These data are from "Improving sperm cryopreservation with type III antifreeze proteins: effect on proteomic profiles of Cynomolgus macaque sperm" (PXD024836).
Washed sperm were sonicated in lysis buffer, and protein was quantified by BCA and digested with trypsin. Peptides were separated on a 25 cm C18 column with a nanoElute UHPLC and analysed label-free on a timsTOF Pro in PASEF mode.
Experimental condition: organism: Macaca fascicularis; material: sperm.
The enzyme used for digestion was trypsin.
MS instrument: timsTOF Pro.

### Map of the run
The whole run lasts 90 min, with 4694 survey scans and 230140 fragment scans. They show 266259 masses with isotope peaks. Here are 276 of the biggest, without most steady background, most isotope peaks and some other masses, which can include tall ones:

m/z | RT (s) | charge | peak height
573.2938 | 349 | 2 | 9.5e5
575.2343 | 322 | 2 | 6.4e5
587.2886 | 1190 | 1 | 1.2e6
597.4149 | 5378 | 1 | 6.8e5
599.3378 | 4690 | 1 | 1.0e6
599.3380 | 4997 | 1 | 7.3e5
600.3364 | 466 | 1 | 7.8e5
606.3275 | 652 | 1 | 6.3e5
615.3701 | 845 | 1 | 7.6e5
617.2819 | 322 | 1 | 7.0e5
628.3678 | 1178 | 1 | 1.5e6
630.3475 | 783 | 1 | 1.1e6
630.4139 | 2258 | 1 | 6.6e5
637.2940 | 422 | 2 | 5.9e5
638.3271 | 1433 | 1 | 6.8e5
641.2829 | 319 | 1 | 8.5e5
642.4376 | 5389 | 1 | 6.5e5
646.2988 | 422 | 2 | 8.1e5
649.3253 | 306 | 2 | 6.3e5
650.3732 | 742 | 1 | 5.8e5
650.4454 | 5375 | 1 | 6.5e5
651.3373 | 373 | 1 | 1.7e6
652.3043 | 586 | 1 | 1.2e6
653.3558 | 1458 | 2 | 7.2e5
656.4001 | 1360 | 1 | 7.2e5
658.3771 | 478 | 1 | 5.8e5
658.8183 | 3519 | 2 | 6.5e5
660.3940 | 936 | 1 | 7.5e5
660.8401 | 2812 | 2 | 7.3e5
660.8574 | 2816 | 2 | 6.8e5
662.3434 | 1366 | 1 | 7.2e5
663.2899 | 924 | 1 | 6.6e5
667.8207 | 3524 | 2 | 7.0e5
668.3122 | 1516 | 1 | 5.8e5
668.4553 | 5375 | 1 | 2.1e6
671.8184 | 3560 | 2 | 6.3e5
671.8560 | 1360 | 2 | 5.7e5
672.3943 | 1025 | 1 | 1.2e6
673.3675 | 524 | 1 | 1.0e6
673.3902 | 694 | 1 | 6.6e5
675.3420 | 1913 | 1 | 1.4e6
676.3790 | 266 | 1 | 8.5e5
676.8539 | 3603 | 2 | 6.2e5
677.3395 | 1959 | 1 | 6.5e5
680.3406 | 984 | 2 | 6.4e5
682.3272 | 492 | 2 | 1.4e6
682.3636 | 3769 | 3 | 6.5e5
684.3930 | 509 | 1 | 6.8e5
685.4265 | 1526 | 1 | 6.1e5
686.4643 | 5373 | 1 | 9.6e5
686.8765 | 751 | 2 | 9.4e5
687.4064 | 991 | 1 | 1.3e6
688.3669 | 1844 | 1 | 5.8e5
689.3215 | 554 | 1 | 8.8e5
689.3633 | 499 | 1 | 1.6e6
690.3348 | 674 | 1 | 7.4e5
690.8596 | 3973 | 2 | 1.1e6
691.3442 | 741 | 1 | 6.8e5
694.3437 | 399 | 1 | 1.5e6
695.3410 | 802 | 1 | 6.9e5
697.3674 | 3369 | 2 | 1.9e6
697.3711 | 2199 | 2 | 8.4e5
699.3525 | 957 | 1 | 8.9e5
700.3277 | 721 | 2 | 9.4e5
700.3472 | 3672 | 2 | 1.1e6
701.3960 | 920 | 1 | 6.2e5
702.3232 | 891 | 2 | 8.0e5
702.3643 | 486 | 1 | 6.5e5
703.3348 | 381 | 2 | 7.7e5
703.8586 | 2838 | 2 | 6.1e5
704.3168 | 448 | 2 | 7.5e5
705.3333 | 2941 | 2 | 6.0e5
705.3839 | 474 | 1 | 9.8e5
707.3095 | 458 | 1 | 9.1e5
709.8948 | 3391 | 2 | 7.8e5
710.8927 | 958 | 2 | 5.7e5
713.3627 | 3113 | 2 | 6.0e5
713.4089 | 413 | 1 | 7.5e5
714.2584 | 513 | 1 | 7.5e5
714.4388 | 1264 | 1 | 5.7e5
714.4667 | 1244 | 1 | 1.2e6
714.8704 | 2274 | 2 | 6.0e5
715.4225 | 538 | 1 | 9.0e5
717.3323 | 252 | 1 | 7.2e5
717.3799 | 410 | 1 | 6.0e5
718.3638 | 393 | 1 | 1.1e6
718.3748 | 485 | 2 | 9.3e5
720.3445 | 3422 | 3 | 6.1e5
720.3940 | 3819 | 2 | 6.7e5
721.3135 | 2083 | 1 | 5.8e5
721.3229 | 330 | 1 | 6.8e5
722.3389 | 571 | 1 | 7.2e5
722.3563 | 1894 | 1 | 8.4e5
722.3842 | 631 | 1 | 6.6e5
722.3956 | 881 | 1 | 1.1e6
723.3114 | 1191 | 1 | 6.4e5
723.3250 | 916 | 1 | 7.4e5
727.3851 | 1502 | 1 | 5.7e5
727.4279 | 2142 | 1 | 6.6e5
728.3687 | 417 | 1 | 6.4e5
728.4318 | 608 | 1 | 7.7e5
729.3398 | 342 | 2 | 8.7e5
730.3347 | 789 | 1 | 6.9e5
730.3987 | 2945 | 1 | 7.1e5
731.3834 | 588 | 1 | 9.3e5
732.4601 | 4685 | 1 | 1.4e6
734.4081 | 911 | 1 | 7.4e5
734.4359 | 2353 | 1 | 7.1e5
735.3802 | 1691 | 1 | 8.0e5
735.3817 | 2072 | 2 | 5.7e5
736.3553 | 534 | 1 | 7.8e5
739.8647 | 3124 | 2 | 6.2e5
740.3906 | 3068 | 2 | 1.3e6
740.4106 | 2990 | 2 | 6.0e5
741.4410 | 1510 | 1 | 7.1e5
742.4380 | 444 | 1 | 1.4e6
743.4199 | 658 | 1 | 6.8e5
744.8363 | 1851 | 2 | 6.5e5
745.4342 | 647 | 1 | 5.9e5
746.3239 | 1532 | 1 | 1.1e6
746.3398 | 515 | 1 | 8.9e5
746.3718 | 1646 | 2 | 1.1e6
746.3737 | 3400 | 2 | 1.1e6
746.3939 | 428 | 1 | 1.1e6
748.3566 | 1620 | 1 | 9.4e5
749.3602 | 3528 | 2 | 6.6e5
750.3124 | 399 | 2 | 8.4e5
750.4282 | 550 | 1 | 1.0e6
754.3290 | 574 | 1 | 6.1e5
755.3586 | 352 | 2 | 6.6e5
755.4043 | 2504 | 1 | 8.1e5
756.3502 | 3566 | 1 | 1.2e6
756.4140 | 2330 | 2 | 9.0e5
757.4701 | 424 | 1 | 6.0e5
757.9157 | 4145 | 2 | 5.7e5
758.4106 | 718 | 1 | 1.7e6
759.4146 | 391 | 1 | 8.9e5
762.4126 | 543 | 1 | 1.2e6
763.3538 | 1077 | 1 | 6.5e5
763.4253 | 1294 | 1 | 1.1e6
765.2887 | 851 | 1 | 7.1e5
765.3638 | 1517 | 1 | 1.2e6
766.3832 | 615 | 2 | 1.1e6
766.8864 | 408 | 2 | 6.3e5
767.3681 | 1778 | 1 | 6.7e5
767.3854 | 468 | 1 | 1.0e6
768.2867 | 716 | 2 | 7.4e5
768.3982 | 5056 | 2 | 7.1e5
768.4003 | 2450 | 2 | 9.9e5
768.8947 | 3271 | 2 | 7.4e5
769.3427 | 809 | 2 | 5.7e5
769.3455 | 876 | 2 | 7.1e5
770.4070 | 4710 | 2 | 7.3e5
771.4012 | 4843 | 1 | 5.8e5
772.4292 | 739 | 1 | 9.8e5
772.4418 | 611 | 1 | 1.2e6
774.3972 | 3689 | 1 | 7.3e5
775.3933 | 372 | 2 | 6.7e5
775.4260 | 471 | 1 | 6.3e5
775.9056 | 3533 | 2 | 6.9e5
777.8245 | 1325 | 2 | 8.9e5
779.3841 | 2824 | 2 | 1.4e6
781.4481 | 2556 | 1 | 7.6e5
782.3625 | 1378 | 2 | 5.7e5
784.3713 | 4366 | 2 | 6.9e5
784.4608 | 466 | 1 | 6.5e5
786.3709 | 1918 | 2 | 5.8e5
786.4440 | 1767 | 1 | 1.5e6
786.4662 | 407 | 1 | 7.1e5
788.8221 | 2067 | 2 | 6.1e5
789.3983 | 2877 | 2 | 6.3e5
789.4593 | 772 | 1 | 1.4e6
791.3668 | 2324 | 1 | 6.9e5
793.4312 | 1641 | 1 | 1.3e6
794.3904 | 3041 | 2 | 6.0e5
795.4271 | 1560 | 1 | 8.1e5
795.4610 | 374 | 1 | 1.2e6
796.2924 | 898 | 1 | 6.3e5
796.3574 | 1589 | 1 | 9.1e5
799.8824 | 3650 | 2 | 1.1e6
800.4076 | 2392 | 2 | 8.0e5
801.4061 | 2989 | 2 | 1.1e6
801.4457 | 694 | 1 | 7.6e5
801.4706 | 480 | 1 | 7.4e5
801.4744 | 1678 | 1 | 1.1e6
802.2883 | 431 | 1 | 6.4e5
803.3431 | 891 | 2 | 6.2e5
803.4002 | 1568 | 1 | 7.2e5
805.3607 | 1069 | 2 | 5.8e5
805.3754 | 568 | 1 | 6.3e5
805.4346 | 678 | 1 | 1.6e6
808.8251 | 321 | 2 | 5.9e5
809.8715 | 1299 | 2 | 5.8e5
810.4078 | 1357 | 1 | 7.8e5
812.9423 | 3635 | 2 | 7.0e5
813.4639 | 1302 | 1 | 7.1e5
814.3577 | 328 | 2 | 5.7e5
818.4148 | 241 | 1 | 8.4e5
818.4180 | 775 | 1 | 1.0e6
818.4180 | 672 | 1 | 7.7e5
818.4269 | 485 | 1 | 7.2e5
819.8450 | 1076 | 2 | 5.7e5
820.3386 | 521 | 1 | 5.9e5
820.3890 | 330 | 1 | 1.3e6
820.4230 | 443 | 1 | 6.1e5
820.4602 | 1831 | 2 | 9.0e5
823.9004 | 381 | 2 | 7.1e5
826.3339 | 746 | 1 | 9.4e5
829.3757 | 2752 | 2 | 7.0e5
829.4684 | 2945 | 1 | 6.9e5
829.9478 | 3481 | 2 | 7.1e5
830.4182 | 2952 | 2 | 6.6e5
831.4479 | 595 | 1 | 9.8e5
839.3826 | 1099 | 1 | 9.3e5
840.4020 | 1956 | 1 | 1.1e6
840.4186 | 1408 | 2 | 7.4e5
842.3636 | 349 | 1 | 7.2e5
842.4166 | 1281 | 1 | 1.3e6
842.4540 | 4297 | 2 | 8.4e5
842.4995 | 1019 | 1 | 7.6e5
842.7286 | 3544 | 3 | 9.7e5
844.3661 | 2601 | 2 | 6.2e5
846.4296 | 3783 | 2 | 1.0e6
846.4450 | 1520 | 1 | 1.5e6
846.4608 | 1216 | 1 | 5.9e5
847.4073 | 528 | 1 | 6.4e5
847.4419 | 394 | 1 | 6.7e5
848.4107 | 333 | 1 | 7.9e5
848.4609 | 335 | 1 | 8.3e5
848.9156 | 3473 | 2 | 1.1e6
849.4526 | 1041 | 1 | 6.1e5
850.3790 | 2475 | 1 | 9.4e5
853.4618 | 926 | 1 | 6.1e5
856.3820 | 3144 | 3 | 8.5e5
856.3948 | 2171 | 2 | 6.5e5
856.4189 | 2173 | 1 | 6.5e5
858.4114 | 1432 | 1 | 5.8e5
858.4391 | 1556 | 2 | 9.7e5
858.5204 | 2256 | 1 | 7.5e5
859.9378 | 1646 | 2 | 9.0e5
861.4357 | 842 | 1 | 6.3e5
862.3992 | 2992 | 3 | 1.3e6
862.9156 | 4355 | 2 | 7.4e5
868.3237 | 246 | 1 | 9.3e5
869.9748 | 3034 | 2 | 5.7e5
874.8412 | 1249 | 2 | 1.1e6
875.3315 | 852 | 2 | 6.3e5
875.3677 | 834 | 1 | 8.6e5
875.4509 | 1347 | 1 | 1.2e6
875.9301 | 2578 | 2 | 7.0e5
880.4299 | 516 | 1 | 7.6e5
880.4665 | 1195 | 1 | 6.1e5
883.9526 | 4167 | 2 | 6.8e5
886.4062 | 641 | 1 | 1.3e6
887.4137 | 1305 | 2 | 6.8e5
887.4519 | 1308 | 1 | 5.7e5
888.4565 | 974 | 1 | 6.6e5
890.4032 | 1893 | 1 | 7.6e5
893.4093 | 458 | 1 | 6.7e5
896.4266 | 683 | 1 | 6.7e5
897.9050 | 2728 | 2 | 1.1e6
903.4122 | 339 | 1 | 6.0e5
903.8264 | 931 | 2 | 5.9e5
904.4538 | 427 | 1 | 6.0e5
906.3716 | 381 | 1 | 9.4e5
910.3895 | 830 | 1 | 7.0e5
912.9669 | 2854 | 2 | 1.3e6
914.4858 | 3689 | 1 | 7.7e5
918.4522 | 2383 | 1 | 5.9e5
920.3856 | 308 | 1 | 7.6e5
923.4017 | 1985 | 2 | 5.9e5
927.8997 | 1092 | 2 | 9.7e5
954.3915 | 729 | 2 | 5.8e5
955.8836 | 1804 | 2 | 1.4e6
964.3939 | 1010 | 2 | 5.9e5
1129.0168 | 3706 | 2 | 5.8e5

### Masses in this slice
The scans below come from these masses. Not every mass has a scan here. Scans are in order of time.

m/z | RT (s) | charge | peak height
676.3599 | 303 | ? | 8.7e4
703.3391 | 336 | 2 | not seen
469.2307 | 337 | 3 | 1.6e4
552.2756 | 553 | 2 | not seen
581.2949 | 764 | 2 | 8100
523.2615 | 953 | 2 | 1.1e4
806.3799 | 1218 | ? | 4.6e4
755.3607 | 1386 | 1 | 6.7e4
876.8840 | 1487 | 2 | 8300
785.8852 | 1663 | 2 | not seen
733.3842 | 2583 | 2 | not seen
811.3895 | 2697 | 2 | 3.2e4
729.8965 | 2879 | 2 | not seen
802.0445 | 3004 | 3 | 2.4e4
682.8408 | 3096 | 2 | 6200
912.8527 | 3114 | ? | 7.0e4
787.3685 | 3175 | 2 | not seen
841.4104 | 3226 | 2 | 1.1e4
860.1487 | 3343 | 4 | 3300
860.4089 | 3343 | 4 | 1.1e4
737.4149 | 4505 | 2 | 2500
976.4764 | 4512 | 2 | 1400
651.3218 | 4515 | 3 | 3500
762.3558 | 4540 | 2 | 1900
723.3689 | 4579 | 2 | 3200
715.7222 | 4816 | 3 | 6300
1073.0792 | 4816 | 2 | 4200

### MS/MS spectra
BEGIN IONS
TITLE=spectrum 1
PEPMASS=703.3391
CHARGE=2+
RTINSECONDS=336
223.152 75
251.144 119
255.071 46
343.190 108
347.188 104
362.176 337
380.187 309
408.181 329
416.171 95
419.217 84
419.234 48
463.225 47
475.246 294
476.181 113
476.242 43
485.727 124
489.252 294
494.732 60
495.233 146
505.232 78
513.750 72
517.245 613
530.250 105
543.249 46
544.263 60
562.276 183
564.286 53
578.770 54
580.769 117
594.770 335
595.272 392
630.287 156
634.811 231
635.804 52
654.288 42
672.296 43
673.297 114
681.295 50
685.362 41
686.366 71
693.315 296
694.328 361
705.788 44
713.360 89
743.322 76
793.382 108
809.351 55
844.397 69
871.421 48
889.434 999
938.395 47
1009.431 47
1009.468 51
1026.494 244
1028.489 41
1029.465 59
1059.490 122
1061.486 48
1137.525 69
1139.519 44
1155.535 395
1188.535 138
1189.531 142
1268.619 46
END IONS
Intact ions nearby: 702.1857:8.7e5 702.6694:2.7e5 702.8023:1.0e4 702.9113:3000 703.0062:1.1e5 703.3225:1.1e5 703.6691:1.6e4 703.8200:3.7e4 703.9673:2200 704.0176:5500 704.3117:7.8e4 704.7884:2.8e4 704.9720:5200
Fragment ions: y9 = 889.434; b4 = 517.245; y11 = 1155.535; b11++ iso1 = 595.272; parent-H2O++ = 694.328; b3-H2O = 362.176; b11++ = 594.770; b3 = 380.187; y7 = 693.315; a4 = 489.252; y5 = 475.246; y10 = 1026.494; y12++ = 634.811; y6 = 562.276; b12++ = 630.287; b11 iso1 = 1189.531; b11 = 1188.535; b9-H2O++ = 485.727; b10 = 1059.490; b2 = 251.144; b10++ = 530.250; y3 = 347.188; b6 = 713.360; y10-NH3++ = 505.232; a2 = 223.152; y10++ = 513.750; b7 = 844.397; y11-H2O = 1137.525; b9++ = 494.732; y6-H2O = 544.263; y10-NH3 = 1009.468; y9-H2O = 871.421; internal EHPV = 463.225; y12 = 1268.619; internal PVMSGA = 543.249
Proposed peptide: HIEHPVMSGAEAK, probability 99%

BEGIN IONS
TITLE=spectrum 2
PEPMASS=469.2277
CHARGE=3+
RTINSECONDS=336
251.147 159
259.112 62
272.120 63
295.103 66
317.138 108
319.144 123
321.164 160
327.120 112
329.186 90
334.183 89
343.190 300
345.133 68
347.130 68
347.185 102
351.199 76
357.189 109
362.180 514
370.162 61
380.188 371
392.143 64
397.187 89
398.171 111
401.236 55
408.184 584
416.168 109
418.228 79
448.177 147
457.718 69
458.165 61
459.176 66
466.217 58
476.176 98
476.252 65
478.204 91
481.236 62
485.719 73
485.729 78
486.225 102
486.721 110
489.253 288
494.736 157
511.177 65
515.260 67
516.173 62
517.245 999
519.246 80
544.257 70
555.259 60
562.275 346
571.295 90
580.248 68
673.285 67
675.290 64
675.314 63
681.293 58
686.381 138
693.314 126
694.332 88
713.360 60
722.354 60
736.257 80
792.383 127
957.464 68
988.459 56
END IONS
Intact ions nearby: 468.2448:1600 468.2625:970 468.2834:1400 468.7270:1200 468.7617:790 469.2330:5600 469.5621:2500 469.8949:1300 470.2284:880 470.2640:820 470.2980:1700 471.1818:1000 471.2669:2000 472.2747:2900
The same neutral mass as scan 1, in a different charge state and at about the same time. Recurring here: scan 1's b2, b3, b4, b6, b9++, y3, y6 and y7.
Fragment ions: b4 = 517.245; b3-H2O = 362.180; b3 = 380.188; y6 = 562.275; a4 = 489.253; b2 = 251.147; b9++ = 494.736; y8 = 792.383; y7 = 693.314; b6++ = 357.189; y3 = 347.185; internal HPV = 334.183; y4 = 418.228; b9-H2O++ = 485.729; y6-H2O = 544.257; internal SGAE = 345.133; internal AEA = 272.120; y7-H2O = 675.314; b6 = 713.360; b8++ = 466.217; b9 = 988.459
Proposed peptide: HIEHPVMSGAEAK, probability 99%

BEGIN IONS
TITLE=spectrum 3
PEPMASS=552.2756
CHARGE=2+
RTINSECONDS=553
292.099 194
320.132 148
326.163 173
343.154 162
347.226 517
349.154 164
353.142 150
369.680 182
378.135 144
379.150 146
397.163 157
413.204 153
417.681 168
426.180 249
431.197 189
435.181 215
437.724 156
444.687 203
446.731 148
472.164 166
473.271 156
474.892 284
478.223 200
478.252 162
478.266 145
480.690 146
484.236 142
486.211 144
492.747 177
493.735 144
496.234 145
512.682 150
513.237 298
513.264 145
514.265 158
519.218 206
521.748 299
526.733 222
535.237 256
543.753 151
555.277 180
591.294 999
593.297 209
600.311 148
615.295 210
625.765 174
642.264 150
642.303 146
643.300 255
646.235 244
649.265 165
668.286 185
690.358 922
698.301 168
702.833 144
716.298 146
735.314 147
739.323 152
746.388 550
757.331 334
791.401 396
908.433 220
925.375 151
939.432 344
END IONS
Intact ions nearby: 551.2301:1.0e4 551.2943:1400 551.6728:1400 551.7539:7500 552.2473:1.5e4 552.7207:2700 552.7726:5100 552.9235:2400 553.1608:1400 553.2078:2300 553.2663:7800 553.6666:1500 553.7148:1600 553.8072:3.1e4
Fragment ions: y5 = 591.294; y6 = 690.358; y3 = 347.226; y7 = 791.401; b9-H2O = 939.432; b7 = 757.331; b4-NH3 = 397.163; y8-H2O++ = 437.724; b7-H2O = 739.323; y8++ = 446.731; b6 = 642.303; b5-NH3 = 496.234; b5 = 513.264
Proposed peptide: T[Dehydrated]QTTVEDLSK, probability 45% / TQT[Dehydrated]TVEDLSK, probability 35%
The peaks do not settle the modification site.

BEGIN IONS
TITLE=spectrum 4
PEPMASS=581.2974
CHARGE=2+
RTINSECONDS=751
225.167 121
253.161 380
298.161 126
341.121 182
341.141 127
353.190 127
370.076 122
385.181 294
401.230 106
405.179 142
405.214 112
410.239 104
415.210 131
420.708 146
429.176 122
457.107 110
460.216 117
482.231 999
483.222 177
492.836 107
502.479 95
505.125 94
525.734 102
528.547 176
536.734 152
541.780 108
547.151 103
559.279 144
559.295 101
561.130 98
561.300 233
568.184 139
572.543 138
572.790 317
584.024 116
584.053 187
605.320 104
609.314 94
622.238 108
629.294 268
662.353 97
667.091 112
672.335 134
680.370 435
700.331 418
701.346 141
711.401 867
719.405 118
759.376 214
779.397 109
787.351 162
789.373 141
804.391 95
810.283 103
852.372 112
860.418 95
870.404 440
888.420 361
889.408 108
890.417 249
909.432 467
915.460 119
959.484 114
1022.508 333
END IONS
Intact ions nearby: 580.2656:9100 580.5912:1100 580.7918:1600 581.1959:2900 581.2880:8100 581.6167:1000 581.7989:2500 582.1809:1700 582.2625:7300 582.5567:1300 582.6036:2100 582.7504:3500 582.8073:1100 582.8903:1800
Fragment ions: no ion series assigned
Proposed peptide: unidentified

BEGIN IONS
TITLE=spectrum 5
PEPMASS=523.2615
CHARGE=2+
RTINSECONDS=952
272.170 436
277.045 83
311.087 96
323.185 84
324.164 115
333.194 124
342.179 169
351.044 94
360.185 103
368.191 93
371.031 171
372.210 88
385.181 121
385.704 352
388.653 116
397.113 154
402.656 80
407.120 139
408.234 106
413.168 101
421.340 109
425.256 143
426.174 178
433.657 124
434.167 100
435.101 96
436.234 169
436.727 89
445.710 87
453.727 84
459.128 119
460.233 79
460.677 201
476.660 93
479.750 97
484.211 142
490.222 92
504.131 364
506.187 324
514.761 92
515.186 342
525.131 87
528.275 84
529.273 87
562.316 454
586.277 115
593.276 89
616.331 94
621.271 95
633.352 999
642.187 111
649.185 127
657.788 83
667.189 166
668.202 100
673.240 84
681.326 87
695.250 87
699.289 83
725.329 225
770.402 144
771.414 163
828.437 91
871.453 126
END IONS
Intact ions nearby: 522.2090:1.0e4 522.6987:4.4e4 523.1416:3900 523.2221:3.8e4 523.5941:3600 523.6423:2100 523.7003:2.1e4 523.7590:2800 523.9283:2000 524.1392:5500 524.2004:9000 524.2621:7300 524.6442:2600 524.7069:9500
Fragment ions: y5 = 633.352; y4 = 562.316; y6++ = 385.704; y7++ = 436.234; y6 = 770.402; y3 = 425.256; b5 = 484.211; y7 = 871.453; a4 = 385.181; y3-NH3 = 408.234; b4 = 413.168; y8++ = 479.750; b6 = 621.271; y5-NH3 = 616.331; parent-NH3++ = 514.761; a6 = 593.276
Proposed peptide: SSTHAHHLR, probability 99%

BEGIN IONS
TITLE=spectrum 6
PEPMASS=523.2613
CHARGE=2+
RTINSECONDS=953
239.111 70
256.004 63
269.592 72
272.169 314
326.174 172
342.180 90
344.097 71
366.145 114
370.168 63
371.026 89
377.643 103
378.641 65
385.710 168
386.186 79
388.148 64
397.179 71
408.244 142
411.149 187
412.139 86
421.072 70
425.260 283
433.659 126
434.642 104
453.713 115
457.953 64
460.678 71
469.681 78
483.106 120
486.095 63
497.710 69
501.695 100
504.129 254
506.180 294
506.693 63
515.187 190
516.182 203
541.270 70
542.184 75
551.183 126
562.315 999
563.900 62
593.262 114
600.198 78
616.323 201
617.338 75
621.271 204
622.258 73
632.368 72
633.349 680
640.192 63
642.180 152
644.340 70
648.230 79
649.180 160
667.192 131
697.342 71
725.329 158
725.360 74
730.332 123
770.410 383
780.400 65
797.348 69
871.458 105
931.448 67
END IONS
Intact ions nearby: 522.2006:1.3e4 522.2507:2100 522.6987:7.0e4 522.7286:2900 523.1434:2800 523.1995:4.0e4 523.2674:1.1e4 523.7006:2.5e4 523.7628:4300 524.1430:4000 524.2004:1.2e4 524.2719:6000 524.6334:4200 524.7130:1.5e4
Same precursor as scan 5 and at about the same time. The peaks in common include that scan's b6, y3, y4, y5, y6, y6++ and y7.
Fragment ions: y4 = 562.315; y5 = 633.349; y6 = 770.410; y3 = 425.260; b6 = 621.271; y5-NH3 = 616.323; y6++ = 385.710; y7 = 871.458; internal STHA = 397.179
Proposed peptide: SSTHAHHLR, probability 99%

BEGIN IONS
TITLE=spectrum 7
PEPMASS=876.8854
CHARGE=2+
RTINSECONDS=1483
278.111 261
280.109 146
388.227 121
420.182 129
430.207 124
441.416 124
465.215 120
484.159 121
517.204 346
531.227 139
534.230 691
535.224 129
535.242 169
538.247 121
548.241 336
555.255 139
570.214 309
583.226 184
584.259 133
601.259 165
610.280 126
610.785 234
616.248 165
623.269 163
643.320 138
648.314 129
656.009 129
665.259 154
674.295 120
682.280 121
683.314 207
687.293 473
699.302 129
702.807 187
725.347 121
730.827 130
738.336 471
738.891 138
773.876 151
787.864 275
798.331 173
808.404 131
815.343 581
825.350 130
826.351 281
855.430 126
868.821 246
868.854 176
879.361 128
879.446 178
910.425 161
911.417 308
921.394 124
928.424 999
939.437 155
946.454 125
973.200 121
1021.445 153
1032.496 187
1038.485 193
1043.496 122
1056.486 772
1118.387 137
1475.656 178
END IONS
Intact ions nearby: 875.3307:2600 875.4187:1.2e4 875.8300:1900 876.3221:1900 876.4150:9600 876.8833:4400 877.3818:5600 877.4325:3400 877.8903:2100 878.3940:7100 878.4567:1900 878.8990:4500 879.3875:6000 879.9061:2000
Fragment ions: b9 = 928.424; b10 = 1056.486; y4 = 534.230; b8 = 815.343; b7 = 687.293; y4-NH3 = 517.204; internal QYQQ = 548.241; b9-NH3 = 911.417; y2 = 278.111; b10-H2O = 1038.485; b6-NH3 = 583.226; b13 = 1475.656; b8-NH3 = 798.331; b9-H2O = 910.425; y6 = 825.350; internal QYQ = 420.182; y7-NH3 = 921.394
Proposed peptide: VAQEDGSQIQYQQVC[Carbamidomethyl], probability 80%

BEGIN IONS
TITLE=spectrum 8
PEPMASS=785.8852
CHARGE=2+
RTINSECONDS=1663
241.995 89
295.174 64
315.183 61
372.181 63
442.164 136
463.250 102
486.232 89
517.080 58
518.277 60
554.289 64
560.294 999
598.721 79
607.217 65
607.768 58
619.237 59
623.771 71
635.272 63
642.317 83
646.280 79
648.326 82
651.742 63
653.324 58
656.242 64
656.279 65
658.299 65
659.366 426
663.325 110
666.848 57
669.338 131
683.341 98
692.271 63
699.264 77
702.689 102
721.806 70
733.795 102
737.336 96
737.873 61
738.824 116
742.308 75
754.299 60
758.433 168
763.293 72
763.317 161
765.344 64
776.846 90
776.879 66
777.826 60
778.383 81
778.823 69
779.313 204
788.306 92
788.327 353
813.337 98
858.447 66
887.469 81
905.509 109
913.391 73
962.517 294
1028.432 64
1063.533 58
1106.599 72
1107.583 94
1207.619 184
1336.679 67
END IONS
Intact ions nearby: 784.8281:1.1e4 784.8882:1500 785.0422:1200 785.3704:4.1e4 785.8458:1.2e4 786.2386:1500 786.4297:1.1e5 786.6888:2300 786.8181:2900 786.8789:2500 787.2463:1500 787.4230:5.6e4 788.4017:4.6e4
Fragment ions: y6 = 560.294; y7 = 659.366; y10 = 962.517; y13 = 1207.619; y8 = 758.433; y9 = 905.509; y5 = 463.250; b8 = 813.337; y12 = 1106.599; y14 = 1336.679; parent-H2O++ = 776.879
Proposed peptide: YAETGSGFVVPSASAK, probability 99%

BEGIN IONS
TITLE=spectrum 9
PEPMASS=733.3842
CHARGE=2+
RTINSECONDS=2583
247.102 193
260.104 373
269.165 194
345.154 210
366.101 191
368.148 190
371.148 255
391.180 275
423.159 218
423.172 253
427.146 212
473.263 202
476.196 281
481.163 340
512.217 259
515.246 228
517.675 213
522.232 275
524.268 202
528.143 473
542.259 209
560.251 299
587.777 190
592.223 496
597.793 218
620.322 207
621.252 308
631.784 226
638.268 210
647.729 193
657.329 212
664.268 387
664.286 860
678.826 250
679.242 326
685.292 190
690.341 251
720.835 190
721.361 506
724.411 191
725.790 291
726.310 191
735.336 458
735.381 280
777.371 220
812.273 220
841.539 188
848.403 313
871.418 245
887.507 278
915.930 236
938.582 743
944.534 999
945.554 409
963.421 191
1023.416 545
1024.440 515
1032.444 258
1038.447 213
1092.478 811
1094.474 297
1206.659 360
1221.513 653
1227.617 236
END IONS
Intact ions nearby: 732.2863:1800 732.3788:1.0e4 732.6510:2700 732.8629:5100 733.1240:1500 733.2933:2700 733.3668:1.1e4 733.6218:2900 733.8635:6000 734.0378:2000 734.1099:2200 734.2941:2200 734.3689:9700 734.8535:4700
Fragment ions: y10 = 944.534; b2 = 260.104; y12 = 1206.659; y9 = 887.507; b4 = 522.232; b3 = 423.172
Proposed peptide: MQYVGGEAVIALSK, probability 90%
Looks chimeric with: VFEEDALSWEDK (2+, m/z 734.33): y3 = 391.180; y5 = 664.286; y6 = 777.371; y7 = 848.403; y9 = 1092.478; y10 = 1221.513

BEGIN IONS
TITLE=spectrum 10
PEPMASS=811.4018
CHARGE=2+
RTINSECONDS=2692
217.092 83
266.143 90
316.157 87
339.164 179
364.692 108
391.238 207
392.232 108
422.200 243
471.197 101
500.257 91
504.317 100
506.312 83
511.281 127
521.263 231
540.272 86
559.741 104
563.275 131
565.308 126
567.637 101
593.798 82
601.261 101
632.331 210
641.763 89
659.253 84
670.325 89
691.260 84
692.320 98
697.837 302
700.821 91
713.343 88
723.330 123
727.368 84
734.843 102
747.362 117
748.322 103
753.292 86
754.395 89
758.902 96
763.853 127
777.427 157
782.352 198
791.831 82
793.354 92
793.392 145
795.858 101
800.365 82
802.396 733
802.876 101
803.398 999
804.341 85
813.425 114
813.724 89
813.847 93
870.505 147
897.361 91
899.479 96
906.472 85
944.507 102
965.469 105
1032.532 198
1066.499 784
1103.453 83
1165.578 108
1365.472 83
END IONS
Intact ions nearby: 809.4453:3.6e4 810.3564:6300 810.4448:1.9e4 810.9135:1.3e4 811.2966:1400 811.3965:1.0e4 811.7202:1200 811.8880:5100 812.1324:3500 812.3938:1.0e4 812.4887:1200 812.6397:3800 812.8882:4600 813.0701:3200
Fragment ions: y8 = 1066.499; parent-H2O++ = 802.396; y11++ = 697.837; y3 = 391.238; b3-NH3 = 339.164; y6 = 777.427; y12++ = 747.362; y9 = 1165.578; parent-NH3++ = 802.876; y4 = 504.317; y7 = 906.472
Proposed peptide: QVQTVC[Carbamidomethyl]EC[Carbamidomethyl]ILIMK, probability 99%

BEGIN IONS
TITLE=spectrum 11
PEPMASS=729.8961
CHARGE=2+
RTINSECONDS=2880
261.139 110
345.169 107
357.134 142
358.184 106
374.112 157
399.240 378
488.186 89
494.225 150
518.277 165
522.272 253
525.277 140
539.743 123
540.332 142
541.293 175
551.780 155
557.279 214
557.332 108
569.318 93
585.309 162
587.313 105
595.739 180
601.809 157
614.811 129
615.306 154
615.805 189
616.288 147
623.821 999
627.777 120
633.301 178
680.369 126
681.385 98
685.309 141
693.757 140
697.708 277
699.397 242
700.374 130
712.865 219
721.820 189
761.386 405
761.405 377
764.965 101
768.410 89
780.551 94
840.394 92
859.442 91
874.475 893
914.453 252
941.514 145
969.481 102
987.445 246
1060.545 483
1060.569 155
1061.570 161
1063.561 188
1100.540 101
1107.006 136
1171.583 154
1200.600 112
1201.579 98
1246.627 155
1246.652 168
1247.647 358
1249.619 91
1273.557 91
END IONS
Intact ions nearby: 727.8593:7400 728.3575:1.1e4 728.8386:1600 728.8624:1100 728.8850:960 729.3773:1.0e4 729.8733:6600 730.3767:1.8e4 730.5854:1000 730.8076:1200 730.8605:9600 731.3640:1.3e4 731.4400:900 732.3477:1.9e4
Fragment ions: y9++ = 623.821; y7 = 874.475; b3 = 399.240; y6 = 761.405; y8-NH3++ = 522.272; y5 = 633.301; y9 = 1246.652; y4 = 518.277; b4 = 585.309; y8 iso1 = 1061.570; y8 = 1060.569; y5-H2O = 615.306; y5-NH3 = 616.288; b7 = 941.514; y9-H2O++ = 614.811; y10++ = 680.369
Proposed peptide: VIWWLKDEEIK, probability 99%

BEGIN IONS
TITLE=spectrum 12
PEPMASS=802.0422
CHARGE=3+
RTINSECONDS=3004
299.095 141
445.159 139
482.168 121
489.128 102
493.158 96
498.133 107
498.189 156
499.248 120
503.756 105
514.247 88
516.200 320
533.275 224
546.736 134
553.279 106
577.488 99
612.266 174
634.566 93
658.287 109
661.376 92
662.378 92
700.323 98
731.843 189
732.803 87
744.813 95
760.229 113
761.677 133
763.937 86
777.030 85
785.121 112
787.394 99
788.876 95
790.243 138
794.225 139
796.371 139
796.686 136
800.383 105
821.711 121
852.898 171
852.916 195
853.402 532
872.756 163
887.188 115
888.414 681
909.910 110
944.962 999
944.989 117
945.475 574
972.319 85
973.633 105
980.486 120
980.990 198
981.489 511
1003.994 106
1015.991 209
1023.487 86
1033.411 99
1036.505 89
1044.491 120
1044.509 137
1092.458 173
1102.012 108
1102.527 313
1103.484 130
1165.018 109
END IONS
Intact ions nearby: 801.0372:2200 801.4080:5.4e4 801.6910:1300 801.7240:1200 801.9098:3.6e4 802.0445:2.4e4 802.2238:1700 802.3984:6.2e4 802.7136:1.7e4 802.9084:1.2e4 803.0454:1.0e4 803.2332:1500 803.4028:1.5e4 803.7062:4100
Fragment ions: y17++ = 944.962; y16++ = 888.414; b6 = 516.200; y4 = 533.275; y19++ = 1015.991; y18++ iso1 = 980.990; y15++ = 852.916; y13++ = 731.843; b7-NH3 = 612.266; b6-H2O = 498.189; b3-H2O = 299.095; b5 = 445.159; parent-NH3+++ = 796.371; y20++ = 1044.509; y18++ = 980.486; y21++ = 1102.012; b8 = 700.323; y5 = 661.376
Proposed peptide: SNDGAALAELEEQAASADKPNFR, probability 90%

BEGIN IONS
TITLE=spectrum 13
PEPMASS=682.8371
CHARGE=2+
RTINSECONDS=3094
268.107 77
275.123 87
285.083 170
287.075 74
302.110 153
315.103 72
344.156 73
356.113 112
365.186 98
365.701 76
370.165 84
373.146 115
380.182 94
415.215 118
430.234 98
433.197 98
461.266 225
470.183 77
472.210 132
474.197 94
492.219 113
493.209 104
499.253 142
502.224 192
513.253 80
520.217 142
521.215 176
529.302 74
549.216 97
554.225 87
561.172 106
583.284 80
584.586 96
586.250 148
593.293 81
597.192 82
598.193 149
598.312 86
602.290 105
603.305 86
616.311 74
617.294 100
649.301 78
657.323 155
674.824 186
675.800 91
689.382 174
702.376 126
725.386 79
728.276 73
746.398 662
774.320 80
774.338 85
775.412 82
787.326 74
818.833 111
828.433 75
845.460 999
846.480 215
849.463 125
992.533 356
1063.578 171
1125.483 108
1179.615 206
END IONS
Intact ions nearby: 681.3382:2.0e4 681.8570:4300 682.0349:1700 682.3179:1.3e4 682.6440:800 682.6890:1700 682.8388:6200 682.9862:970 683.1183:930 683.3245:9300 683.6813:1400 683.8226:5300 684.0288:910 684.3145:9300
Fragment ions: y8 = 845.460; y7 = 746.398; y9 = 992.533; y4 = 461.266; y6 = 689.382; y10 = 1063.578; b2 = 302.110; b4 = 520.217; b3 = 373.146; a4 = 492.219; y7-NH3++ = 365.186; y8-NH3 = 828.433
Proposed peptide: WDAFVGLDNTVK, probability 99%

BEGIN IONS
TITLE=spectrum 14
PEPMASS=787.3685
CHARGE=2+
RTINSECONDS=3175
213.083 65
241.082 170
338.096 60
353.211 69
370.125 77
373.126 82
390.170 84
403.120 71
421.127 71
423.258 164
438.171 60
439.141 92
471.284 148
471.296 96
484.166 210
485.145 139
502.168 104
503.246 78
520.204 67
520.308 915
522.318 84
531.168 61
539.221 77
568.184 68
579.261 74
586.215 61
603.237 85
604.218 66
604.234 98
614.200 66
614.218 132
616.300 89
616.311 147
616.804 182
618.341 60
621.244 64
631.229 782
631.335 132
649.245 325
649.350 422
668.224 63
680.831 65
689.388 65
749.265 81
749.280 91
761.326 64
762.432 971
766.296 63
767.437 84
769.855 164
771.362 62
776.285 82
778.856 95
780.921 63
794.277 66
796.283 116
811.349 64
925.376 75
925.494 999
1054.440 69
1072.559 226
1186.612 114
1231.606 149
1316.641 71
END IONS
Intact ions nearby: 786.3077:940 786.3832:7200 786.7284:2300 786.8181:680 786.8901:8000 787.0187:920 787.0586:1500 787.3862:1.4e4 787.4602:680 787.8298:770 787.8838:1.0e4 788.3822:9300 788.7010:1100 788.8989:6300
Fragment ions: y7 = 925.494; y6 = 762.432; y4 = 520.308; b5-H2O = 631.229; y5 = 649.350; b5 = 649.245; y8 = 1072.559; b4-H2O = 484.166; b2-H2O = 241.082; y3 = 423.258; b4-NH3 = 485.145; y5-H2O = 631.335; y9 = 1186.612; b4 = 502.168; parent-NH3++ = 778.856; internal YLEP = 503.246; b3-H2O = 370.125; b7 = 925.376; b8 = 1054.440; b6-H2O = 794.277; a5 = 621.244
Proposed peptide: EEENFYLEPYLK, probability 99%

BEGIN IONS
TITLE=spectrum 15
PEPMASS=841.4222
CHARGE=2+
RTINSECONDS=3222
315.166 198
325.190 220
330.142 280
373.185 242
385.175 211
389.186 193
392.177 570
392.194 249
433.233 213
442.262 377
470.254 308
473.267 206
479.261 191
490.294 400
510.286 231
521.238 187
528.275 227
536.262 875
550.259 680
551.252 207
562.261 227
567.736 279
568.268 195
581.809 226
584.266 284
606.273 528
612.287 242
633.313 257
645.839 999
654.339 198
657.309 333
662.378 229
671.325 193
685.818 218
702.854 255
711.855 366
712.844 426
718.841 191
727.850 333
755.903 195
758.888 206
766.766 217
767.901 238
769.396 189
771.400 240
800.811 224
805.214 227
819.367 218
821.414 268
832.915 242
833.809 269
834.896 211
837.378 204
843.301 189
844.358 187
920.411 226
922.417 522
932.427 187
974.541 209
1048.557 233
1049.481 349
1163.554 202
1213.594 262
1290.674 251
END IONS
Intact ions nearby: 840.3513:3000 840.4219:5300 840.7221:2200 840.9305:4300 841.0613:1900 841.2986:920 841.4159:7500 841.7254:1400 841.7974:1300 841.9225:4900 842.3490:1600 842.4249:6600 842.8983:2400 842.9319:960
Fragment ions: no ion series assigned
Proposed peptide: unknown

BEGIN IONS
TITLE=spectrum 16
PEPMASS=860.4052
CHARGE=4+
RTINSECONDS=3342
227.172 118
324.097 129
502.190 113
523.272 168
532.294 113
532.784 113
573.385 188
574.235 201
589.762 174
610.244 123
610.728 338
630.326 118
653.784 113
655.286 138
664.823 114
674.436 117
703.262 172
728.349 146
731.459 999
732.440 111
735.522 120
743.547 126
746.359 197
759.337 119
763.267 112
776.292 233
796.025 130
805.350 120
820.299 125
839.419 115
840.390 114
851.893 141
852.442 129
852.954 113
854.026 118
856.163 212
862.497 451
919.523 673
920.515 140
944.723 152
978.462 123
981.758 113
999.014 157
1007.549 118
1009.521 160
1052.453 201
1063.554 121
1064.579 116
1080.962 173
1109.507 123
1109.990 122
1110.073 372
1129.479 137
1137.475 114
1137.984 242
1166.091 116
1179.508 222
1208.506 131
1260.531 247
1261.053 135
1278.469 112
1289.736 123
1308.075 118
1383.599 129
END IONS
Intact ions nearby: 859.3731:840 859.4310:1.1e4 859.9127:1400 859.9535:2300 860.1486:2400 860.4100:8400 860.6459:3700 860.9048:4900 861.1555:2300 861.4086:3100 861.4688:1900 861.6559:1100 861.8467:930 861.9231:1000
Fragment ions: y7 = 731.459; y9 = 919.523; y8 = 862.497; y23++ = 1110.073; b10++ = 610.728; b24++ = 1260.531; b21++ = 1137.984; b22-H2O++ = 1179.508; b18++ = 1052.453; b19++ = 1080.962; b6-H2O = 703.262; y21-H2O++ = 999.014; b21-NH3++ = 1129.479; b23-NH3++ = 1208.506; internal LL = 227.172; y6 = 674.436; y11++ = 532.294
Proposed peptide: KESESC[Carbamidomethyl]DC[Carbamidomethyl]LQ[Ammonia-loss]GFQLTHSLGGGTGSGMGTLLISK, probability 35%

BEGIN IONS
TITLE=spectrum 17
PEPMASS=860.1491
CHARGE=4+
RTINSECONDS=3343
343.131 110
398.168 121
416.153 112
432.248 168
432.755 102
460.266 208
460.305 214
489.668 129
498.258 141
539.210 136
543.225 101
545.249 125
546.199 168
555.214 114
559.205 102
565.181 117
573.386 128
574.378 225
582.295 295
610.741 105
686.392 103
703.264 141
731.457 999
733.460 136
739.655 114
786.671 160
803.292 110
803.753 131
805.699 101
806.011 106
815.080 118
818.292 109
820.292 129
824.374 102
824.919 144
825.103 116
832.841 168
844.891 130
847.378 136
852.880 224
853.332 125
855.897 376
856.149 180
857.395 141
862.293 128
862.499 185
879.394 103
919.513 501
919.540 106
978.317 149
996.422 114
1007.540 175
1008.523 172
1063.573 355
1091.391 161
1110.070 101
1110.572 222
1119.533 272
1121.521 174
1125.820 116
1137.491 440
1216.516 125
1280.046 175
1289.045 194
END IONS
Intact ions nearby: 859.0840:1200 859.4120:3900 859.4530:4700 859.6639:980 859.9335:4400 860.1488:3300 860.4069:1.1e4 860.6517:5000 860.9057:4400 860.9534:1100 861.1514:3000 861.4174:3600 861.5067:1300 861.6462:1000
Fragment ions: y7 = 731.457; y9 = 919.513; b21++ = 1137.491; parent-NH3++++ = 855.897; y11 = 1063.573; y23++ iso1 = 1110.572; y4 = 460.305; y9++ = 460.266; y8 = 862.499; parent-NH3++++ iso1 = 856.149; b25-NH3++ = 1280.046; b9++ = 546.199; b14++ = 832.841; b9 = 1091.391; b8 = 978.317; b6 = 703.264; b8++ = 489.668; y5 = 573.386; b23++ = 1216.516; b20+++ = 739.655; b6-H2O++ = 343.131; b7 = 818.292; y23++ = 1110.070
Proposed peptide: KESES[Dehydrated]C[Carbamidomethyl]DC[Carbamidomethyl]LQGFQLTHSLGGGTGSGMGTLLISK, probability 10% / KES[Dehydrated]ESC[Carbamidomethyl]DC[Carbamidomethyl]LQGFQLTHSLGGGTGSGMGTLLISK, probability 10% / KE[Dehydrated]SESC[Carbamidomethyl]DC[Carbamidomethyl]LQGFQLTHSLGGGTGSGMGTLLISK, probability 10% / KESE[Dehydrated]SC[Carbamidomethyl]DC[Carbamidomethyl]LQGFQLTHSLGGGTGSGMGTLLISK, probability 10%
The peaks do not settle the modification site.

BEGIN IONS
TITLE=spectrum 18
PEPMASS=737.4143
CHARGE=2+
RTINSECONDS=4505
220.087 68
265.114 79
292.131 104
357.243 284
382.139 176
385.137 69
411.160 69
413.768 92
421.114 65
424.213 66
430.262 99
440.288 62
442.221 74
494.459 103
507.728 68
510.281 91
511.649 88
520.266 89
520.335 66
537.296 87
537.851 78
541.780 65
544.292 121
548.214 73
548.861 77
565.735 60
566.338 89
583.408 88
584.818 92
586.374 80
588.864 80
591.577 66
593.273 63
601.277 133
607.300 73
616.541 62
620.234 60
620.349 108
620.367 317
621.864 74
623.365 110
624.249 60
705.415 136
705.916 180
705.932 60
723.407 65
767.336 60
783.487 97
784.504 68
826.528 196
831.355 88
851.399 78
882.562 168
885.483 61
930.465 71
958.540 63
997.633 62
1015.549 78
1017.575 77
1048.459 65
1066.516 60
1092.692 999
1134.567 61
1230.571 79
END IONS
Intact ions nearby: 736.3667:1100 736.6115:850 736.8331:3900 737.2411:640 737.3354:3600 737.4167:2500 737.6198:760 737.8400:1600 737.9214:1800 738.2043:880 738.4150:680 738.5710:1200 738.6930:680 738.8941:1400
Fragment ions: y10 = 1092.692; y11++ = 620.367; y3 = 357.243; parent-CH4SO++ iso1 = 705.916; b3 = 382.139; y8 = 882.562; parent-CH4SO++ = 705.415; internal PIVAEL = 623.365; y7 = 783.487; y5 = 583.408; y10-H2O++ = 537.851
Proposed peptide: SFM[Oxidation]PIVAELIPLK, probability 99%

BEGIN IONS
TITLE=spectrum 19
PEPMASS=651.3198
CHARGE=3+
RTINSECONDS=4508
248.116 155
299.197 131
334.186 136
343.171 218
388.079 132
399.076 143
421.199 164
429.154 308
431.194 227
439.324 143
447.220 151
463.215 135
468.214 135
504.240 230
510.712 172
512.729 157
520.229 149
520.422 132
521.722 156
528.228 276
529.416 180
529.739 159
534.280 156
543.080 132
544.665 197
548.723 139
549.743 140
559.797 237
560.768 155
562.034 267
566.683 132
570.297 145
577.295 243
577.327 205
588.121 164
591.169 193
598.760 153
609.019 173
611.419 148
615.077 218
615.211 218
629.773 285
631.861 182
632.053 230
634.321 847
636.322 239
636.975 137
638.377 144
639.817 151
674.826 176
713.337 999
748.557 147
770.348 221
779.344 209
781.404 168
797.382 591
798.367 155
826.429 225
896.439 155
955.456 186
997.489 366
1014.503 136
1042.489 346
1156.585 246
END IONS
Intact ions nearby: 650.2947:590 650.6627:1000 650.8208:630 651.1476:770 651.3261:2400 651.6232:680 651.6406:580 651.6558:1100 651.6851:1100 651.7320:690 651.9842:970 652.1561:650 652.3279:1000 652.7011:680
Fragment ions: b7 = 713.337; y6 = 634.321; y7 = 797.382; y9 = 997.489; b10 = 1042.489; internal SPDE = 429.154; y5 = 577.295; internal GLME = 431.194; b8 = 826.429; b9 = 955.456; internal SIYG = 421.199; y8-NH3++ = 447.220; a10 = 1014.503; b5-NH3 = 468.214
Proposed peptide: GKSPDEVLESIYGLMEGK, probability 90%

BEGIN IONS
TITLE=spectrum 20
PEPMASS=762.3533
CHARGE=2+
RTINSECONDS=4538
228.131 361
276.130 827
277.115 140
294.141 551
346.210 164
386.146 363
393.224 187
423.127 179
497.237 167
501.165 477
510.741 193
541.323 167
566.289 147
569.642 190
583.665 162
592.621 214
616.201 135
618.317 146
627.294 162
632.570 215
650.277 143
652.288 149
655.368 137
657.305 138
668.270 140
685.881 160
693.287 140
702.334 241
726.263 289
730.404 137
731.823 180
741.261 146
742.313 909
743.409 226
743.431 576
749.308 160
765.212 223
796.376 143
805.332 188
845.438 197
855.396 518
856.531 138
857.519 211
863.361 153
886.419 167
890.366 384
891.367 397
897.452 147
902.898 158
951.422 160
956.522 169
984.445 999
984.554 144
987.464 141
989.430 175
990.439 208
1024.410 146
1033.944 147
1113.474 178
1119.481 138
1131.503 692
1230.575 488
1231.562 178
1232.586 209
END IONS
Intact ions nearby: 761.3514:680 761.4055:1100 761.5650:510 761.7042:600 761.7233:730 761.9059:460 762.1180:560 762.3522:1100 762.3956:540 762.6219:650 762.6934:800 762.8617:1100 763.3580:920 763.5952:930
Fragment ions: b9 = 984.445; b7 = 742.313; b10 = 1131.503; y2 = 294.141; b8 = 855.396; b11 = 1230.575; internal PC[Carbamidomethyl]Q = 386.146; b10-H2O = 1113.474; b6 = 627.294; y5-NH3 = 652.288; y7 = 897.452; y2-NH3 = 277.115
Proposed peptide: AGLPC[Carbamidomethyl]QDLEFVQF, probability 99%

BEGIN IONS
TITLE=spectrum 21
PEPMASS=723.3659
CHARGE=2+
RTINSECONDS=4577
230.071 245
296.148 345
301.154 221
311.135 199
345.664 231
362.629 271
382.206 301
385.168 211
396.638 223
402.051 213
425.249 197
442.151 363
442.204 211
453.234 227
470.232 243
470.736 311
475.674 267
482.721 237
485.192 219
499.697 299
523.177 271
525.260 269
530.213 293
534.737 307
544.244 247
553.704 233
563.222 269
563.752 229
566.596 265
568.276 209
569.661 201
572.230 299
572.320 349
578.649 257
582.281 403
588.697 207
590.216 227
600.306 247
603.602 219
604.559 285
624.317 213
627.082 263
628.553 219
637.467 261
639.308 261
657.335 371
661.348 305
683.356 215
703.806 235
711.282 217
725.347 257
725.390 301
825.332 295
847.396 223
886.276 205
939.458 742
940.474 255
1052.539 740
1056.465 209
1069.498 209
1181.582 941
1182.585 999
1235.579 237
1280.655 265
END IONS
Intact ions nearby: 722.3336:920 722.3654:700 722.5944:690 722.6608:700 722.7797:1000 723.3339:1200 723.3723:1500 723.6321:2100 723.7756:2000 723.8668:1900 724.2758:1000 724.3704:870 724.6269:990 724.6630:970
Fragment ions: b14 iso1 = 1182.585; b14 = 1181.582; b12 = 939.458; b13 = 1052.539; b8 = 657.335; b15 = 1280.655; b8-H2O = 639.308; b7 = 600.306
Proposed peptide: LGFGGPAGPGAGLEVF, probability 80%

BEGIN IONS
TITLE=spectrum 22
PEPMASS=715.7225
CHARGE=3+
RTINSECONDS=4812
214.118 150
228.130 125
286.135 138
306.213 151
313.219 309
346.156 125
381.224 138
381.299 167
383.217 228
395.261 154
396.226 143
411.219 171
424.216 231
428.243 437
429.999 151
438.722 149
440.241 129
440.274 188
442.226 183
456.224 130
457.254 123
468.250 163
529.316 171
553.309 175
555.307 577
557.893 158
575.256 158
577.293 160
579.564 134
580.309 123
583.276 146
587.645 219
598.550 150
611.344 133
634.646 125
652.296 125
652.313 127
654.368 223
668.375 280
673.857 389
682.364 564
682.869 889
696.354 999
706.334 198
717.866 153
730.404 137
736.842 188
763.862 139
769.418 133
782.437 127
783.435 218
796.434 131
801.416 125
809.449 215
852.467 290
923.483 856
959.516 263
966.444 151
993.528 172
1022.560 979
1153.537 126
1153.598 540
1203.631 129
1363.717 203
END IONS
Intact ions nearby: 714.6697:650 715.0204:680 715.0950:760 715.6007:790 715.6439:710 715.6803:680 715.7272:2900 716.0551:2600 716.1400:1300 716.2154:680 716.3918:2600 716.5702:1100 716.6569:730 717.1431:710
Fragment ions: y6 = 696.354; y9 = 1022.560; y12++ iso1 = 682.869; y8 = 923.483; b5 = 555.307; y12++ = 682.364; y10 = 1153.598; y12-NH3++ = 673.857; y16++ = 852.467; internal PIMVNI = 668.375; y18++ = 959.516; b4-H2O = 424.216; y7 = 809.449; y12 = 1363.717; b4 = 442.226; y4 = 468.250; y10++ = 577.293; internal VN = 214.118; y5 = 583.276; y7-H2O++ = 396.226; internal DLG = 286.135; y3 = 381.224; y13-NH3++ = 730.404; b7-NH3 = 652.313; b8 = 782.437; b2 = 228.130
Proposed peptide: NIVDLGGLPIMVNILDSPHK, probability 99%

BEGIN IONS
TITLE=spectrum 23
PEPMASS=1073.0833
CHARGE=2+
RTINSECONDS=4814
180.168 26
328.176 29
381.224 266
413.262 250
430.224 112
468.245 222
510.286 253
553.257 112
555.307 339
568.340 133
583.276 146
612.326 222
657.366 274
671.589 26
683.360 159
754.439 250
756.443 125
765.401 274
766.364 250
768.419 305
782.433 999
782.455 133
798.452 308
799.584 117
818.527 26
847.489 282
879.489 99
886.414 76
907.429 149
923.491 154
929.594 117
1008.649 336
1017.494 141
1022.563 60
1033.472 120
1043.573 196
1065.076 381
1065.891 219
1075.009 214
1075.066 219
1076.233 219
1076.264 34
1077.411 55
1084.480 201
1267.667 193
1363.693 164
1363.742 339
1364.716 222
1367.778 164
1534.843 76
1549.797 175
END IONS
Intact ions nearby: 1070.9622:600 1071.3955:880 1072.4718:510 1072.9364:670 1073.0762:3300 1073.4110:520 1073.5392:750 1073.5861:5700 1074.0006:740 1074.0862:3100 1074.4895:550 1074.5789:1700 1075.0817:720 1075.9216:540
Same neutral mass as scan 22, in a different charge state and at about the same time. Shared peaks include that scan's b5, b8, y3, y5, y8, y9 and y12.
Fragment ions: b8 = 782.433; b5 = 555.307; y12 = 1363.742; b8-NH3 = 765.401; y3 = 381.224; a8 = 754.439; b6 = 612.326; y8 = 923.491; y5 = 583.276; b9 = 879.489; y9 = 1022.563
Proposed peptide: NIVDLGGLPIMVNILDSPHK, probability 90%

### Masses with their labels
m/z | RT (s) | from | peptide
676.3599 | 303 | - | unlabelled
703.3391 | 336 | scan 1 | HIEHPVMSGAEAK
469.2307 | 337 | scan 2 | HIEHPVMSGAEAK
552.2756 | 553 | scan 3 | T[Dehydrated]QTTVEDLSK (site uncertain)
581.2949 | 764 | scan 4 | unlabelled
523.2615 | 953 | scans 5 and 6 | SSTHAHHLR
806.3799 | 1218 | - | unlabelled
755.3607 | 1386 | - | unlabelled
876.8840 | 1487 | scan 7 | VAQEDGSQIQYQQVC[Carbamidomethyl] (uncertain)
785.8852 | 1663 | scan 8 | YAETGSGFVVPSASAK
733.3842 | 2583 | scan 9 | MQYVGGEAVIALSK
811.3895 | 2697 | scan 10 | QVQTVC[Carbamidomethyl]EC[Carbamidomethyl]ILIMK
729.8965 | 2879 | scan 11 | VIWWLKDEEIK
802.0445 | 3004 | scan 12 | SNDGAALAELEEQAASADKPNFR
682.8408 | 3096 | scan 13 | WDAFVGLDNTVK
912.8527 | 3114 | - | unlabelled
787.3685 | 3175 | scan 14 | EEENFYLEPYLK
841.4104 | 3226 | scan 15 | unlabelled
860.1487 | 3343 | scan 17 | KESES[Dehydrated]C[Carbamidomethyl]DC[Carbamidomethyl]LQGFQLTHSLGGGTGSGMGTLLISK (only a guess)
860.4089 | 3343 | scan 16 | KESESC[Carbamidomethyl]DC[Carbamidomethyl]LQ[Ammonia-loss]GFQLTHSLGGGTGSGMGTLLISK (only a guess)
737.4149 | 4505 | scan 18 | SFM[Oxidation]PIVAELIPLK
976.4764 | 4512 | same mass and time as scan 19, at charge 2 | GKSPDEVLESIYGLMEGK
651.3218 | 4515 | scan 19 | GKSPDEVLESIYGLMEGK
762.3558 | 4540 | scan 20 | AGLPC[Carbamidomethyl]QDLEFVQF
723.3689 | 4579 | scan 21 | LGFGGPAGPGAGLEVF (uncertain)
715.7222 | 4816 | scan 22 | NIVDLGGLPIMVNILDSPHK
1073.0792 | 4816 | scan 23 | NIVDLGGLPIMVNILDSPHK